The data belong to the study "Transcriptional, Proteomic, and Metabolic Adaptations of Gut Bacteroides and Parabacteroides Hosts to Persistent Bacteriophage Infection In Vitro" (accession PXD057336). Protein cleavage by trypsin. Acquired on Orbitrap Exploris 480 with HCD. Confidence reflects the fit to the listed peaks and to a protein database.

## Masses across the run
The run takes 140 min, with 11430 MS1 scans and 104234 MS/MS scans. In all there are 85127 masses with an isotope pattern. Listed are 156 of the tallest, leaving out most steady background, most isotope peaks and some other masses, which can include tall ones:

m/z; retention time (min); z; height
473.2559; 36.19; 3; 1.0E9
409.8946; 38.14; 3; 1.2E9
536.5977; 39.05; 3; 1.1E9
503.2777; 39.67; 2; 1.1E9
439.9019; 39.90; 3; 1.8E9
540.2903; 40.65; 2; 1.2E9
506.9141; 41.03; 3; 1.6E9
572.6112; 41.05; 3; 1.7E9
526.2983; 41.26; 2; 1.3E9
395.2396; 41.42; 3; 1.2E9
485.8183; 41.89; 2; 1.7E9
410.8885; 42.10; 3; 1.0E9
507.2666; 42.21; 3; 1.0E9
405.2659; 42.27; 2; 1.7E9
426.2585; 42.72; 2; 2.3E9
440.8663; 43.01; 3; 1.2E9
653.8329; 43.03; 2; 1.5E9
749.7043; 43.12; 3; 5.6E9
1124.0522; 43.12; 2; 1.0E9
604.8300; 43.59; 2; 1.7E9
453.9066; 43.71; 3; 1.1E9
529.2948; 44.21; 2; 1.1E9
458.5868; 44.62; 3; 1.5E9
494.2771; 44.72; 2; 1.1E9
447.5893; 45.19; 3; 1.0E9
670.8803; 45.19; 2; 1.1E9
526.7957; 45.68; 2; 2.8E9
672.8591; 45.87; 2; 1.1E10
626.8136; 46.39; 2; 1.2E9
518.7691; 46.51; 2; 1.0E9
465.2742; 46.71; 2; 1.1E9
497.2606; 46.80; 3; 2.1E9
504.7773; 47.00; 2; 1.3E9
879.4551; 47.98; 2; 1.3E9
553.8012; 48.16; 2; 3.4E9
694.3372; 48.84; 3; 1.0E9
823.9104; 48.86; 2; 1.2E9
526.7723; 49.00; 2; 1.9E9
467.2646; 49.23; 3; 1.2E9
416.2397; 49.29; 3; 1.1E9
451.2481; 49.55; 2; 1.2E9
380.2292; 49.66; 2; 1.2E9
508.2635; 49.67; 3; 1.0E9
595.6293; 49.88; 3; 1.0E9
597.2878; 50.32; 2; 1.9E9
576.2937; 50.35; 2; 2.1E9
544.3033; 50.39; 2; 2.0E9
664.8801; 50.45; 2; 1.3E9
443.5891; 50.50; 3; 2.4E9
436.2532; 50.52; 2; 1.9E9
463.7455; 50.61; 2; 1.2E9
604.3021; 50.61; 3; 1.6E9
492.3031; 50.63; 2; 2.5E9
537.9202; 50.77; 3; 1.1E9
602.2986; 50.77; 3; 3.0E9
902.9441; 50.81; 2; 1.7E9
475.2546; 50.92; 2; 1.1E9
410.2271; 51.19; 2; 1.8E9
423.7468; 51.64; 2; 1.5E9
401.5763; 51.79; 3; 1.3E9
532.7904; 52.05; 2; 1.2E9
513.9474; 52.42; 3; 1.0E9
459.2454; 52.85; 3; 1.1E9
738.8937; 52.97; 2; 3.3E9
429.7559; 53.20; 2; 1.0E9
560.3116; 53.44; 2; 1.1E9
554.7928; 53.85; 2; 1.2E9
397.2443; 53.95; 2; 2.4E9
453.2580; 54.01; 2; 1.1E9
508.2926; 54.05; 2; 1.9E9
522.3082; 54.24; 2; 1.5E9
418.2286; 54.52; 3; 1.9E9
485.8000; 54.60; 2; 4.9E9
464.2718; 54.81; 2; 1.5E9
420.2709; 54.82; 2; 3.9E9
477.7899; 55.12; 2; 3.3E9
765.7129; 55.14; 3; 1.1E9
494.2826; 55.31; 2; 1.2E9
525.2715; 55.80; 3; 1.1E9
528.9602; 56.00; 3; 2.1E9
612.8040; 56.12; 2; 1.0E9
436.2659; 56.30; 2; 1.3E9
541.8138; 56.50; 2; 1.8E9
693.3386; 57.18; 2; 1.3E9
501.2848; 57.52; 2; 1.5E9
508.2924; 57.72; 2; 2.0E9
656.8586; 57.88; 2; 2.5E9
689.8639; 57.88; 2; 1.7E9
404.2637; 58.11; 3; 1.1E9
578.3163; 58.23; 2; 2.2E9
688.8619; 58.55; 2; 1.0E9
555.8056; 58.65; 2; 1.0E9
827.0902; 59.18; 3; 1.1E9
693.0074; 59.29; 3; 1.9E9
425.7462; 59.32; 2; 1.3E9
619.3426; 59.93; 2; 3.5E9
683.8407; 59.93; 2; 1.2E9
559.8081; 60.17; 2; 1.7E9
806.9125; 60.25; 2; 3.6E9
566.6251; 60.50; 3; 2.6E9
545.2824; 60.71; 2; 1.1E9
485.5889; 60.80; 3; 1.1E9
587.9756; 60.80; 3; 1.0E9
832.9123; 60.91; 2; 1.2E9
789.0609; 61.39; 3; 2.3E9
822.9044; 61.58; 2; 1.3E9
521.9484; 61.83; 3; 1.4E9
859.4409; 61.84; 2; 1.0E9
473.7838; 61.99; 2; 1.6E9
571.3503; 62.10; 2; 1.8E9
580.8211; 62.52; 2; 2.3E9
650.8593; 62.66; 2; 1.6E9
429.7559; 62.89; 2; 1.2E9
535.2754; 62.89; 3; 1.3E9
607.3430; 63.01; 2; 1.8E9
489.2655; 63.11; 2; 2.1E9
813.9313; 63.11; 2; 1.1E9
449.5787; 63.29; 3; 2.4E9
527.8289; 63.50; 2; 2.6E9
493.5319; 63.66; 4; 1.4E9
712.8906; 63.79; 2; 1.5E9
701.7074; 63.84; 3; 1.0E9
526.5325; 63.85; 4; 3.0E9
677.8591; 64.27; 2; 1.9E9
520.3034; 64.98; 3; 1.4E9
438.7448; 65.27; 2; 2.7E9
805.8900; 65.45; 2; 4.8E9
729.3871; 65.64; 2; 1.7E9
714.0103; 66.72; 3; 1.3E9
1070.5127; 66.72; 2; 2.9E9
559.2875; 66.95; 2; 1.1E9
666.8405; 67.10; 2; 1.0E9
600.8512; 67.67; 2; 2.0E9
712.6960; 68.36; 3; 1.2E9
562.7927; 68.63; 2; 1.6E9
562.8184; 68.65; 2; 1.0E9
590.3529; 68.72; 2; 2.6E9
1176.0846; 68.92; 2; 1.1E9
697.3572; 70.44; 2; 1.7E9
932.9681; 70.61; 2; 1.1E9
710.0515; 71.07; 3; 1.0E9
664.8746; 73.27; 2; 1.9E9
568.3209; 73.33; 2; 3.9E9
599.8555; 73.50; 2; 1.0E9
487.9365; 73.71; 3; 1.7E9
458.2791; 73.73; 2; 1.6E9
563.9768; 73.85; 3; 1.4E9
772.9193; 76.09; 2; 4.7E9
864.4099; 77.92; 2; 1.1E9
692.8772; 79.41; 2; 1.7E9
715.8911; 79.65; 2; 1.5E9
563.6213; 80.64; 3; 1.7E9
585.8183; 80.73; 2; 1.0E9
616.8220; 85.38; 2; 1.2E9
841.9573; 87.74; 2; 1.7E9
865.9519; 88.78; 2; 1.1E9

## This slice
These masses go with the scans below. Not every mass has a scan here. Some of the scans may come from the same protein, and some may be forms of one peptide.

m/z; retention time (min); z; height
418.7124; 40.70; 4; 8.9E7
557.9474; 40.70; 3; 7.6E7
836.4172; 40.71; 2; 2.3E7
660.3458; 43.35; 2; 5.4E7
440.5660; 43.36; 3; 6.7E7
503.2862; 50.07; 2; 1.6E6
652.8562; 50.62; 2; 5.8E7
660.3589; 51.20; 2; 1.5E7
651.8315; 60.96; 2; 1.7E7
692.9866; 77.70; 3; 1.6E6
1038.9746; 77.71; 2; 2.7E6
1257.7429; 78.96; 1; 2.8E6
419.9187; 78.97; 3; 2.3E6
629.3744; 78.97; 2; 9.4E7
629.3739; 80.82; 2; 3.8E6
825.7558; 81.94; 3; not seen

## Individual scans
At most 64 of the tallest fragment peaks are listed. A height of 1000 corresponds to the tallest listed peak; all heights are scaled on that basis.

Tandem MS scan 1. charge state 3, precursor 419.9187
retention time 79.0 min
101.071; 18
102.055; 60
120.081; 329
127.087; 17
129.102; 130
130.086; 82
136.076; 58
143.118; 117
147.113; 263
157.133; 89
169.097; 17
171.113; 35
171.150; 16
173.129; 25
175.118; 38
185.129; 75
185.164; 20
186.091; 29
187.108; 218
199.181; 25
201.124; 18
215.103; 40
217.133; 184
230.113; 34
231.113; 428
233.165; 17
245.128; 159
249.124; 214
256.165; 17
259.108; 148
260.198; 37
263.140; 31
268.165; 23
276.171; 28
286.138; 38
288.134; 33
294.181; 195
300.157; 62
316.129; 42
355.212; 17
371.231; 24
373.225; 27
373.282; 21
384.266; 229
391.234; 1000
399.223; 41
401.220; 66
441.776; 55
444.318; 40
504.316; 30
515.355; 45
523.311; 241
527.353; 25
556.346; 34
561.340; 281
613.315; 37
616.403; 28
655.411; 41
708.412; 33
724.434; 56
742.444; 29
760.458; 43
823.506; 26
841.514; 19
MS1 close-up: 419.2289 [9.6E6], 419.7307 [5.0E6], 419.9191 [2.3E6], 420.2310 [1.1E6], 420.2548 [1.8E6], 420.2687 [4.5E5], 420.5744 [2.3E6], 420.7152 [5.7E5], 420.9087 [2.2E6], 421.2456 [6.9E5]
Peaks accounted for: y1 +K (147.113); y2 +L (260.198); y3 +L (373.282); y4 +A (444.318); y5 +A (515.355); y6 +T (616.403); y8 +GS (760.458); b2 +LA (185.129); b3 +D (300.157); b4 +V (399.223); y1-H2O (129.102); y1-NH3 (130.086); y8-H2O (742.444); y9-H2O (841.514); a2 (157.133); a4 (371.231)
Proposed peptide: LADVVGSTAALLK
Estimated confidence: strong
Looks chimeric with: EFGLPFK (2+), giving y2 (294.181); y3 (391.234); y4 (504.316); y5 (561.340); y6 (708.412)

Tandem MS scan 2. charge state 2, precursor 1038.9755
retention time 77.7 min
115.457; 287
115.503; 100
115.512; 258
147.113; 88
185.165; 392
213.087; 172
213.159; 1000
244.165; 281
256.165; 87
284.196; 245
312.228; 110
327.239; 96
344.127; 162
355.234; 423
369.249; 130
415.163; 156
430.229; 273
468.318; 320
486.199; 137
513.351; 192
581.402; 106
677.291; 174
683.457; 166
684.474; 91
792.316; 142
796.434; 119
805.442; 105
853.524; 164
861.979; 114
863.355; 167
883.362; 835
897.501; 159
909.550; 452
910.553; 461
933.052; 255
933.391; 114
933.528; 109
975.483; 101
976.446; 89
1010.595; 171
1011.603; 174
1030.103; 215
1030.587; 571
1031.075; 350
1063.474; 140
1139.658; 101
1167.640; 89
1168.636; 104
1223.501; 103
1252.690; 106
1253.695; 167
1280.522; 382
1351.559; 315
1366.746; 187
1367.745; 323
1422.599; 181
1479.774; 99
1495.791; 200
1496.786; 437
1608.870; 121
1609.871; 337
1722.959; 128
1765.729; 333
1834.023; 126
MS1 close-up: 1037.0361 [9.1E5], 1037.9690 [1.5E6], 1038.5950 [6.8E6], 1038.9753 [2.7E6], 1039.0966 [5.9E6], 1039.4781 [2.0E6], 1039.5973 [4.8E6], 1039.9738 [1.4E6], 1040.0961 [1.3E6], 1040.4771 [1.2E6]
Peaks accounted for: y1 +K (147.113); y4 +PAD (430.229); y6 +SC(+57.02) (677.291); y7 +D (792.316); y8 +A (863.355); y9 +L (976.446); y10 +S (1063.474); y11 +C(+57.02) (1223.501); y12 +G (1280.522); y13 +A (1351.559); y14 +A (1422.599); y17 +PDM (1765.729); y17^2+ (883.362); b2 +VL (213.159); b3 +V (312.228); a2 (185.165); PDM internal (344.127); PDMA internal (415.163); PDMAA internal (486.199)
Proposed peptide: VLVPDMAAGC(+57.02)SLADSC(+57.02)PADK
Estimated confidence: very strong
Looks chimeric with: IVAALLENNQTPEGIRIPK (2+), giving y2 (244.165); b3 (284.196); b4 (355.234); b5 (468.318); y4 (513.351); b6 (581.402); y6 (683.457); y8 (909.550); y9 (1010.595); b11 (1167.640); y12 (1366.746); y13 (1495.791); y14 (1608.870)

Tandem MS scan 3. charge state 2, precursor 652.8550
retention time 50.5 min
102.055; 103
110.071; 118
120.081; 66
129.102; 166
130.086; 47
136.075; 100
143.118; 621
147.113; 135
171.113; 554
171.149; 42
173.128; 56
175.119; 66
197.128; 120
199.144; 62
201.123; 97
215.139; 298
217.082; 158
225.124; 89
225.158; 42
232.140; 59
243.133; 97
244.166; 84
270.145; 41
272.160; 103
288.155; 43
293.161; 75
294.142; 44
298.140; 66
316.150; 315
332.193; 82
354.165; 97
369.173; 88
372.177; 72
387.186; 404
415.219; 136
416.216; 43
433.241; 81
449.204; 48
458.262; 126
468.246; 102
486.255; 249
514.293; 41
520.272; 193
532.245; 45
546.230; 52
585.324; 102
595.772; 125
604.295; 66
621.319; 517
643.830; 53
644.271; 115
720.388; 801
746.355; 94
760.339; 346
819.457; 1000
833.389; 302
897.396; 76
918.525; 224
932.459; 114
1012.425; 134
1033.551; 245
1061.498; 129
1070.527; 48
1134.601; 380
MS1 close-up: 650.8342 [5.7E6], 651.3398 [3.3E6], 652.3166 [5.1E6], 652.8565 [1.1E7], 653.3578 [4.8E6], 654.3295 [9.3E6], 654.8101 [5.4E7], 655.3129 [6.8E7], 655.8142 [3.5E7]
Peaks accounted for: y1 +K (147.113); y3 +NA (332.193); y4 +T (433.241); y5 +S (520.272); y6 +T (621.319); y7 +V (720.388); y8 +V (819.457); y9 +V (918.525); y10 +D (1033.551); y11 +T (1134.601); b2 +AV (171.113); b3 +T (272.160); b4 +D (387.186); b5 +V (486.255); b6 +V (585.324); y1-H2O (129.102); y1-NH3 (130.086); y2-NH3 (201.123); y4-NH3 (416.216); y6-NH3 (604.295); b4-H2O (369.173); b5-H2O (468.246); b11-NH3 (1070.527); a2 (143.118); a3 (244.166); a5 (458.262); VV-CO internal (171.149); VV internal (199.144); TD internal (217.082); VTS-H2O internal (270.145); VTS internal (288.155); VTD-H2O internal (298.140); VTD internal (316.150); VTDV internal (415.219)
Proposed peptide: AVTDVVVTSTNAK
Estimated confidence: very strong
Looks chimeric with: EIEVSGNNWQK (2+), giving b2 (243.133); b3 (372.177); y6 (746.355); y7 (833.389); y8 (932.459); y9 (1061.498)

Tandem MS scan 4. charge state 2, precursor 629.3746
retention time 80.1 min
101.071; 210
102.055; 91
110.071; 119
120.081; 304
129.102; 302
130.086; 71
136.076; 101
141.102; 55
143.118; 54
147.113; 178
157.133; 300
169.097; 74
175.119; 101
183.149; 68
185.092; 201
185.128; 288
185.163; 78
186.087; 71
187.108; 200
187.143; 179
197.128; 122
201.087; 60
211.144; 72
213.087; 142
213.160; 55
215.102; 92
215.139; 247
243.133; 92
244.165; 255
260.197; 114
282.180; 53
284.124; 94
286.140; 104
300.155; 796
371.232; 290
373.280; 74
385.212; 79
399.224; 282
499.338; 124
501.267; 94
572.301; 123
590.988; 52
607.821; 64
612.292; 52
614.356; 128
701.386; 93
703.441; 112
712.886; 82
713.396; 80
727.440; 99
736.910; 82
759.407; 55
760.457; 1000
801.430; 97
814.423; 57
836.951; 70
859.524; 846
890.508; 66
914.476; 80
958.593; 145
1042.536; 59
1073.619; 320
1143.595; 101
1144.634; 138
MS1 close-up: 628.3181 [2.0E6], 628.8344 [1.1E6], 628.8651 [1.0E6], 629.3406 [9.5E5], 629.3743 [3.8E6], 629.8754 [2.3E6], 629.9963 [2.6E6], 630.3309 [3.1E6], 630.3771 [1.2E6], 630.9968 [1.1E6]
The same neutral mass as scan 1, at another charge. The peaks in common include scan 1's b2, b3, b4, y1, y2, y3 and y8.
Peaks accounted for: y1 +K (147.113); y2 +L (260.197); y3 +L (373.280); y7 (703.441); y8 +G (760.457); y9 +V (859.524); y10 +V (958.593); y11 +D (1073.619); b2 +LA (185.128); b3 +D (300.155); b4 +V (399.224); b9 (814.423); y1-H2O (129.102); y1-NH3 (130.086); a2 (157.133); DV-CO internal (187.108); DV internal (215.102); ADV internal (286.140)
Proposed peptide: LADVVGSTAALLK
Estimated confidence: very strong

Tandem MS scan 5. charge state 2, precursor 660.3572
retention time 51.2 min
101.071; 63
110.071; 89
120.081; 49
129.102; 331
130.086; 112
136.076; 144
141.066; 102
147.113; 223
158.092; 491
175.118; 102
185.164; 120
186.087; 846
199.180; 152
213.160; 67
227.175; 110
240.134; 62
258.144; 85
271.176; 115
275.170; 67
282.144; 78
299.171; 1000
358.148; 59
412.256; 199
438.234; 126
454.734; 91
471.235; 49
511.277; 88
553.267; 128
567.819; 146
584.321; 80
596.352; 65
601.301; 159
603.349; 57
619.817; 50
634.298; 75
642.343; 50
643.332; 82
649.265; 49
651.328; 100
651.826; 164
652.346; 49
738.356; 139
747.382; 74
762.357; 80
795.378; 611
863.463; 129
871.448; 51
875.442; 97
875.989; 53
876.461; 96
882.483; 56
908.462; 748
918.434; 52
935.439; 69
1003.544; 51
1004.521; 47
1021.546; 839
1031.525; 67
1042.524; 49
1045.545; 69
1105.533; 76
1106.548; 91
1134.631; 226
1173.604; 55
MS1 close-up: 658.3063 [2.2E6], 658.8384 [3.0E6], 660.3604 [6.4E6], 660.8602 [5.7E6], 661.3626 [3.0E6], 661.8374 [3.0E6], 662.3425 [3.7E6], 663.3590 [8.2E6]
Peaks accounted for: y1 +K (147.113); y2 +Q (275.170); y3 +Y (438.234); y4 +Y (601.301); y5 +H (738.356); y6 +G (795.378); y7 +L (908.462); y7^2+ (454.734); y8 +I (1021.546); y8^2+ (511.277); y9 +I (1134.631); y9^2+ (567.819); b2 +NA (186.087); b3 +I (299.171); b4 +I (412.256); b8 (882.483); b9 +Y (1045.545); b10 +Q (1173.604); y1-H2O (129.102); y1-NH3 (130.086); y2-NH3 (258.144); y8-NH3 (1004.521); b3-NH3 (282.144); a2 (158.092); a3 (271.176); II-CO internal (199.180); II internal (227.175); GHY internal (358.148); LGHY internal (471.235); Q immonium (101.071); H immonium (110.071); Y immonium (136.076)
Proposed peptide: NAIILGHYYQK
Estimated confidence: very strong

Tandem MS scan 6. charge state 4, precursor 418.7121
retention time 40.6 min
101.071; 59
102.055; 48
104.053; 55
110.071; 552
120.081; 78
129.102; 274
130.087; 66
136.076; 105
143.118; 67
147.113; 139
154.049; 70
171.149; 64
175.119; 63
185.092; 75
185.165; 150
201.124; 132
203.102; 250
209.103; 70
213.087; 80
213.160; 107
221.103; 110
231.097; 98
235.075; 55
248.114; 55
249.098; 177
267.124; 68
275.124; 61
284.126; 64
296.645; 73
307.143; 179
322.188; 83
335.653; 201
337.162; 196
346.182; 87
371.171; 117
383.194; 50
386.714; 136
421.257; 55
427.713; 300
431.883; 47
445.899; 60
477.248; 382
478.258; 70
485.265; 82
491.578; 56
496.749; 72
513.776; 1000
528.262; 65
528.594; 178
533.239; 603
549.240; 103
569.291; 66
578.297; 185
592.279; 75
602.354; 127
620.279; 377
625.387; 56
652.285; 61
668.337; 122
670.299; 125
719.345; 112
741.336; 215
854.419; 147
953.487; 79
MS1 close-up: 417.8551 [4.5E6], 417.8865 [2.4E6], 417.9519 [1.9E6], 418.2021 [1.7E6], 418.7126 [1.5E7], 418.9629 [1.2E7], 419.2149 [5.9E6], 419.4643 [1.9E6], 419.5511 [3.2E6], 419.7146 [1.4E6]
Peaks accounted for: y1 +K (147.113); y2 +C(+57.02) (307.143); y4 +PE (533.239); y4^2+ (267.124); y5 +H (670.299); y5^2+ (335.653); y6 +A (741.336); y6^2+ (371.171); y7 +L (854.419); y7^2+ (427.713); y8 +V (953.487); y8^2+ (477.248); y12^2+ (668.337); y12^3+ (445.899); y13^3+ +H (491.578); b3 +AQH (337.162); b5 +PD (549.240); b5^2+ (275.124); b6 +A (620.279); b7 +V (719.345); y1-H2O (129.102); y1-NH3 (130.087); y5-H2O (652.285); PD-CO internal (185.092); VL-CO internal (185.165); AH internal (209.103); PD internal (213.087); VL internal (213.160); PDA internal (284.126); LAH internal (322.188); PDAV internal (383.194); VLAH internal (421.257); Q immonium (101.071); E immonium (102.055); H immonium (110.071)
Proposed peptide: AQHPDAVVLAHPEC(+57.02)K
Estimated confidence: very strong

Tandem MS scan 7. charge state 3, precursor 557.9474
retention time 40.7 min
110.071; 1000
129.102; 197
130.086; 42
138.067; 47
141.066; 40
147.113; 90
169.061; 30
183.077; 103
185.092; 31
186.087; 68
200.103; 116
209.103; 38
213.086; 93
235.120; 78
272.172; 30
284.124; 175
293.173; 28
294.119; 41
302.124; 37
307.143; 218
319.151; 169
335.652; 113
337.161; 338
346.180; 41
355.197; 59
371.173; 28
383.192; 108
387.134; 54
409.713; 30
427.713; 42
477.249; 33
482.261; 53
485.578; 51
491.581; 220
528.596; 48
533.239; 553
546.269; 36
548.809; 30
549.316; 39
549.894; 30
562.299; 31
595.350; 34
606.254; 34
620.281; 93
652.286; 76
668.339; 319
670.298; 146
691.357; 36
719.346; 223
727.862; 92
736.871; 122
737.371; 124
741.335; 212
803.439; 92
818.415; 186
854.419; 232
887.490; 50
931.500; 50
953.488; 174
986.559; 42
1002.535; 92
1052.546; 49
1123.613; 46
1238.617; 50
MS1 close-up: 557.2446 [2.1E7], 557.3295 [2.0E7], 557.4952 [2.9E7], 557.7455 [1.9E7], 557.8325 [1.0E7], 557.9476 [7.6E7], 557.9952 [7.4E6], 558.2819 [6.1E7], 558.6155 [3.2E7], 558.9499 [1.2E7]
The same neutral mass as scan 6, at another charge and at about the same time. Shared peaks include that scan's y6, y6^2+, y7, y7^2+, y8, y8^2+, y12^2+ and y13^3+.
Peaks accounted for: y1 +K (147.113); y2 +C(+57.02) (307.143); y4 +PE (533.239); y5 +H (670.298); y5^2+ (335.652); y6 +A (741.335); y6^2+ (371.173); y7 +L (854.419); y7^2+ (427.713); y8 +V (953.488); y8^2+ (477.249); y10^2+ +AV (562.299); y11 +D (1238.617); y12^2+ +P (668.339); y13^2+ +H (736.871); y13^3+ (491.581); b2 +AQ (200.103); b3 +H (337.161); b6 +PDA (620.281); b7 +V (719.346); b8 +V (818.415); b8^2+ (409.713); b9 +L (931.500); b10 +A (1002.535); y1-H2O (129.102); y1-NH3 (130.086); y5-H2O (652.286); y13-H2O^2+ (727.862); b2-NH3 (183.077); b3-H2O (319.151); PD-CO internal (185.092); AH internal (209.103); PD internal (213.086); HP internal (235.120); PDA internal (284.124); PDAV internal (383.192); PEC(+57.02) internal (387.134); PDAVV internal (482.261); H immonium (110.071); y13^2+ 13C (737.371)
Proposed peptide: AQHPDAVVLAHPEC(+57.02)K
Estimated confidence: very strong

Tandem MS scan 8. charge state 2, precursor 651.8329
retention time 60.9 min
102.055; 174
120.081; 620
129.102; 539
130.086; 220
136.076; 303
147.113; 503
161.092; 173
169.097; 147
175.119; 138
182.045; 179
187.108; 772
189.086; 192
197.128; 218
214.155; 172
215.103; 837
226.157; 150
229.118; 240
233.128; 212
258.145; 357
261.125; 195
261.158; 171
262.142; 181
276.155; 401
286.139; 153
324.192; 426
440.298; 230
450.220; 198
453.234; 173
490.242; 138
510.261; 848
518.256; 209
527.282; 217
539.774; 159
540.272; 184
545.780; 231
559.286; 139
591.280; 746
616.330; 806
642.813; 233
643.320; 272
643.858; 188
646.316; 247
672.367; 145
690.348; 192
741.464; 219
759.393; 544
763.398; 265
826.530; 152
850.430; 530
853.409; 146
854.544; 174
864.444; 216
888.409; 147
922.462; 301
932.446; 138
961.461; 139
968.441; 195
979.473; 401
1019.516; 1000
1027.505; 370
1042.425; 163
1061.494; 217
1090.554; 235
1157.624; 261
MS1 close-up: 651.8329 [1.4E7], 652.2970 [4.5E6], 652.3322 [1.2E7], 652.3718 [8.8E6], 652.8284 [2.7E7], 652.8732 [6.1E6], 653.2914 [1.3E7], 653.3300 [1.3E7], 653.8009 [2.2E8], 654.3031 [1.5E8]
Peaks accounted for: y1 +K (147.113); y2 +E (276.155); y5 +PKD (616.330); y6 +F (763.398); y7 +S (850.430); y8 +E (979.473); y8^2+ (490.242); y9^2+ +V (539.774); b3 +(-17.03)-QIV (324.192); b4 +E (453.234); b5 +S (540.272); b9 (1027.505); y1-H2O (129.102); y1-NH3 (130.086); y2-H2O (258.145); y8-H2O (961.461); a2 (197.128); precursor-NH3^2+ (643.320); E immonium (102.055); F immonium (120.081)
Proposed peptide: (-17.03)-QIVESFPKDEK
Estimated confidence: very strong
Looks chimeric with: DVAPYLQAADNK (2+), giving b2 (215.103); y2 (261.158); b3 (286.139); y5 (518.256); y6 (646.316); y8 (922.462); y9 (1019.516); y10 (1090.554)

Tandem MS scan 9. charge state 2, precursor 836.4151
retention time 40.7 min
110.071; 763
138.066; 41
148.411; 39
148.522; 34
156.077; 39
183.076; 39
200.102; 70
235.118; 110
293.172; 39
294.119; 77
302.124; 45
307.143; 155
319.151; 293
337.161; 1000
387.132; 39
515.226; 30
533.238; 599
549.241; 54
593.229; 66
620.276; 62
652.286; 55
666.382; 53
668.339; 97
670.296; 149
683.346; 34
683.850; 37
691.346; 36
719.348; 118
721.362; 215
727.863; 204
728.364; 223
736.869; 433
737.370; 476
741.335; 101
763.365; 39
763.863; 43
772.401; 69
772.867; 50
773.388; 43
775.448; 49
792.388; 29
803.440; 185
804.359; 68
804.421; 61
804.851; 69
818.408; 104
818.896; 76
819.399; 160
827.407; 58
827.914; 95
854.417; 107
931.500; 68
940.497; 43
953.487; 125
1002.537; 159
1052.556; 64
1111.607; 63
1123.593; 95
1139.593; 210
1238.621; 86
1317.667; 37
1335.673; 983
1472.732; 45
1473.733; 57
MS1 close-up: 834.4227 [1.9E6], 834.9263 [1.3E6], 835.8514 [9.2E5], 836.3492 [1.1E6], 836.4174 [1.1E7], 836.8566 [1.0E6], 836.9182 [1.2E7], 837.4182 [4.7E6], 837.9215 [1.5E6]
Same neutral mass as scan 6, in a different charge state and at about the same time. The peaks in common include scan 6's b7, y2, y4, y5, y6, y7, y8 and y12^2+.
Peaks accounted for: y2 +C(+57.02)K (307.143); y4 +PE (533.238); y5 +H (670.296); y6 +A (741.335); y7 +L (854.417); y8 +V (953.487); y9 +V (1052.556); y10 +A (1123.593); y11 +D (1238.621); y12 +P (1335.673); y12^2+ (668.339); y13 +H (1472.732); y13^2+ (736.869); b2 +AQ (200.102); b3 +H (337.161); b5 +PD (549.241); b6 +A (620.276); b7 +V (719.348); b8 +V (818.408); b9 +L (931.500); b10 +A (1002.537); b11 +H (1139.593); b13^2+ +PE (683.346); b14^2+ +C(+57.02) (763.365); y4-H2O (515.226); y5-H2O (652.286); y12-H2O (1317.667); y13-H2O^2+ (727.863); y14-NH3^2+ (792.388); b2-NH3 (183.076); b3-H2O (319.151); precursor-H2O^2+ (827.407); HP internal (235.118); PEC(+57.02) internal (387.132); H immonium (110.071); b13^2+ 13C (683.850); y13-H2O^2+ 13C (728.364); y13^2+ 13C (737.370); b14^2+ 13C (763.863); precursor-H2O^2+ 13C (827.914); y13 13C (1473.733)
Proposed peptide: AQHPDAVVLAHPEC(+57.02)K
Estimated confidence: very strong

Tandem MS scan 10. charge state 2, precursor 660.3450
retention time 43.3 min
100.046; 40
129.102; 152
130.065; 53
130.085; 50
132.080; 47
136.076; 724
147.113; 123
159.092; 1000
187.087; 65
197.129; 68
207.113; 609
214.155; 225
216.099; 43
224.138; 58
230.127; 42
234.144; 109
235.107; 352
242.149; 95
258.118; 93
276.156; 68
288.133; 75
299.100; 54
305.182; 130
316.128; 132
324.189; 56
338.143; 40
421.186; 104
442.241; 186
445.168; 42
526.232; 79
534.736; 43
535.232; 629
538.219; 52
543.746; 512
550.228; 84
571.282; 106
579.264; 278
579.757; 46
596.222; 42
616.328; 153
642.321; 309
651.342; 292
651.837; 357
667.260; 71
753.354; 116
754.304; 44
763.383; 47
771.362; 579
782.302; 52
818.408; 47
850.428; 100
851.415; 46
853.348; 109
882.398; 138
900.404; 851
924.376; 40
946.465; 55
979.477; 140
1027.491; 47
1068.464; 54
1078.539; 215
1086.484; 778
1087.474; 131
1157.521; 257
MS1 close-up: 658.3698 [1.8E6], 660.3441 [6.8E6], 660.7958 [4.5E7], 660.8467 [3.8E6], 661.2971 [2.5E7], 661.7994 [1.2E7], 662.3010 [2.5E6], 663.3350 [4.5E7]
Relative to scan 8, this peptide measures about 17.02 Da heavier. Recurring here: scan 8's y1, y2, y5, y7 and y8.
Peaks accounted for: y1 +K (147.113); y2 +E (276.156); y5 +PKD (616.328); y7 +SF (850.428); y8 +E (979.477); y9 +V (1078.539); b2 +QI (242.149); y1-H2O (129.102); y1-NH3 (130.085); b2-H2O (224.138); b3-NH3 (324.189); a2 (214.155); precursor-H2O^2+ (651.342); precursor-NH3^2+ (651.837)
Proposed peptide: QIVESFPKDEK
Estimated confidence: very strong
Looks chimeric with: YAWEEAEHASK (2+), giving y2 (234.144); b2 (235.107); y3 (305.182); b3 (421.186); y4 (442.241); b4 (550.228); y5 (571.282); y6 (642.321); y7 (771.362); y8 (900.404); y9 (1086.484); y10 (1157.521)

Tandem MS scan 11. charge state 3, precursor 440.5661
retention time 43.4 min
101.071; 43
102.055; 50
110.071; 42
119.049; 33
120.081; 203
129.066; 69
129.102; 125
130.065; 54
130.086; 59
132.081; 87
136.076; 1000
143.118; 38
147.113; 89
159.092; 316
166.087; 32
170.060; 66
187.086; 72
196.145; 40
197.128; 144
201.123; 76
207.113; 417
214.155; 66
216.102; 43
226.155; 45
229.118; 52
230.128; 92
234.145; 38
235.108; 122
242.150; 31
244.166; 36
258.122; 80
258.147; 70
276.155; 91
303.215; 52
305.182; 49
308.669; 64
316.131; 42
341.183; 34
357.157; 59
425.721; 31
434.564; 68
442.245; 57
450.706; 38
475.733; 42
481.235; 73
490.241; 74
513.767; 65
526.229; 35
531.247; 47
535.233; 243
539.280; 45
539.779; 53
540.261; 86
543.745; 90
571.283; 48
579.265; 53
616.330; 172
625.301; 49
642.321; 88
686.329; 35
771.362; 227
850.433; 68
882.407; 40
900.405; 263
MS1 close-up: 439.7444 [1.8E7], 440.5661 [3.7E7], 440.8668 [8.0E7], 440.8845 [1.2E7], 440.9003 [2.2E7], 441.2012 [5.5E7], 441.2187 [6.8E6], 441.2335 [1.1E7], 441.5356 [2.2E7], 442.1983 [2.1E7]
Same neutral mass as scan 10, at another charge and at about the same time. Shared peaks include that scan's b2, y1, y2, y5 and y7.
Peaks accounted for: y1 +K (147.113); y2 +E (276.155); y5 +PKD (616.330); y5^2+ (308.669); y7 +SF (850.433); y7^2+ (425.721); y8^2+ +E (490.241); y9^2+ +V (539.779); b2 +QI (242.150); y1-H2O (129.102); y1-NH3 (130.086); y2-H2O (258.147); y3-H2O^2+ (187.086); y8-H2O^2+ (481.235); b5-H2O (539.280); b5-NH3 (540.261); b9-H2O^2+ (513.767); a1 (101.071); a2 (214.155); precursor-H2O^3+ (434.564); PKD internal (341.183); E immonium (102.055); F immonium (120.081)
Proposed peptide: QIVESFPKDEK
Estimated confidence: very strong
Looks chimeric with: YAWEEAEHASK (3+), giving y2 (234.145); b2 (235.108); y3 (305.182); y5 (571.283); y6 (642.321); y7 (771.362); y8 (900.405)

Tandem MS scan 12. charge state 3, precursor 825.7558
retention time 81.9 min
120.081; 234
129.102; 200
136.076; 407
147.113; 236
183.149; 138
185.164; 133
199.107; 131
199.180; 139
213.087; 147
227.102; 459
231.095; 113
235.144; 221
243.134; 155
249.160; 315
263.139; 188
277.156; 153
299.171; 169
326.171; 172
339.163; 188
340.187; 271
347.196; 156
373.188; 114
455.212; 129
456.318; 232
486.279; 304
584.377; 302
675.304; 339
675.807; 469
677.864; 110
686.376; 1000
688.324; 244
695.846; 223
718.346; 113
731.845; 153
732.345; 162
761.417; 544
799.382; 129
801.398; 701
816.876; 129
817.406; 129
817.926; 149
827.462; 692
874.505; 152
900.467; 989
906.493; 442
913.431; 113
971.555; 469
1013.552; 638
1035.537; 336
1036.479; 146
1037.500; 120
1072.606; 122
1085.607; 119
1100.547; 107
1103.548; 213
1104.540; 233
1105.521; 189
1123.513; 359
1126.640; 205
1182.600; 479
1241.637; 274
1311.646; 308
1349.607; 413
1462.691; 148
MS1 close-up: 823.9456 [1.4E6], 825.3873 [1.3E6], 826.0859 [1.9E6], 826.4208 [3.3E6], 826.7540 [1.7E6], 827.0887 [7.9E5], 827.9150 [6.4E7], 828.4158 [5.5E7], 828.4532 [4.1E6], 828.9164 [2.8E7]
Peaks accounted for: y1 +K (147.113); y3 +AE (347.196); y6 +PEI (686.376); y7 +D (801.398); y8 +V (900.467); y9 +I (1013.552); y10 +I (1126.640); b2 +LY (277.156); b8 (1036.479); b9 +S (1123.513); b11 +PE (1349.607); b11^2+ (675.304); b12 +I (1462.691); b12^2+ (731.845); b19^2+ (1100.547); y1-H2O (129.102); b3-H2O (373.188); a2 (249.160); PEI internal (340.187); DPEI internal (455.212); Y immonium (136.076); b11^2+ 13C (675.807); b12^2+ 13C (732.345)
Proposed peptide: LYNC(+57.02)LKDESPEIIVDPEIAEK
Estimated confidence: strong

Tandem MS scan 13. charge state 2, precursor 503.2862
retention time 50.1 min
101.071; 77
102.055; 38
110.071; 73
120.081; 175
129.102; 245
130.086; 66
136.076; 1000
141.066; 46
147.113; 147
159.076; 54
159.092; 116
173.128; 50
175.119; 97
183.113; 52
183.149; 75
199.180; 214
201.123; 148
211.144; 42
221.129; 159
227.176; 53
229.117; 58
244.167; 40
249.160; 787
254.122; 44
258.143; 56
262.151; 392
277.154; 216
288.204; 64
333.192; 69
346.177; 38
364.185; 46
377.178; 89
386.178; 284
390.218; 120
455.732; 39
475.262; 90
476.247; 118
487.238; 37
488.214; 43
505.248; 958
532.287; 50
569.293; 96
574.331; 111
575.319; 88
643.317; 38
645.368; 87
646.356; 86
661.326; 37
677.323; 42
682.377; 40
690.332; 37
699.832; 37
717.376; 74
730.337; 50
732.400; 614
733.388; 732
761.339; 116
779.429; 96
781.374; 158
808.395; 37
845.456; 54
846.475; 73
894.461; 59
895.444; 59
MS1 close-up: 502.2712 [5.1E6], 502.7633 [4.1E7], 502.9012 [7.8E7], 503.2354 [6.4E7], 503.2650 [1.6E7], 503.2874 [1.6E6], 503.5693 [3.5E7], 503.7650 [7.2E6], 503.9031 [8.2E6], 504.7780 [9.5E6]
Peaks accounted for: no ion series assigned
Proposed peptide: no reliable match

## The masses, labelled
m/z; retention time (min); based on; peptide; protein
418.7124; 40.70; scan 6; AQHPDAVVLAHPEC(+57.02)K; nadA
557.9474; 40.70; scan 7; AQHPDAVVLAHPEC(+57.02)K; nadA
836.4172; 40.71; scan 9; AQHPDAVVLAHPEC(+57.02)K; nadA
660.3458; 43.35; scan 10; QIVESFPKDEK; nadA
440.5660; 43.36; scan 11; QIVESFPKDEK; nadA
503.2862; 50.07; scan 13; unknown; -
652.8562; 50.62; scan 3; AVTDVVVTSTNAK; nadA
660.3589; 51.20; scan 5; NAIILGHYYQK; nadA
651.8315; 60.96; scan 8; (-17.03)-QIVESFPKDEK; nadA
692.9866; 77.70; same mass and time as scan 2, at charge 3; VLVPDMAAGC(+57.02)SLADSC(+57.02)PADK; nadA
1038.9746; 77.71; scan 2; VLVPDMAAGC(+57.02)SLADSC(+57.02)PADK; nadA
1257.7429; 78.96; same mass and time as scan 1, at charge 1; LADVVGSTAALLK; nadA
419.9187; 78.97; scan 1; LADVVGSTAALLK; nadA
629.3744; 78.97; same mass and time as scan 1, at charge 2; LADVVGSTAALLK; nadA
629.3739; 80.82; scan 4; LADVVGSTAALLK; nadA
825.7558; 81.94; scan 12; LYNC(+57.02)LKDESPEIIVDPEIAEK; nadA

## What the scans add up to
- Scans 1, 2, 3, 4, 5, 6, 7, 8, 9, 10, 11 and 12: 7 peptides of Quinolinate synthase (nadA, A0A412P668, Bacteroides intestinalis). These scans cover residues 28-38, 87-106, 131-154, 198-212, 218-230 and 287-307 of its 324 residues.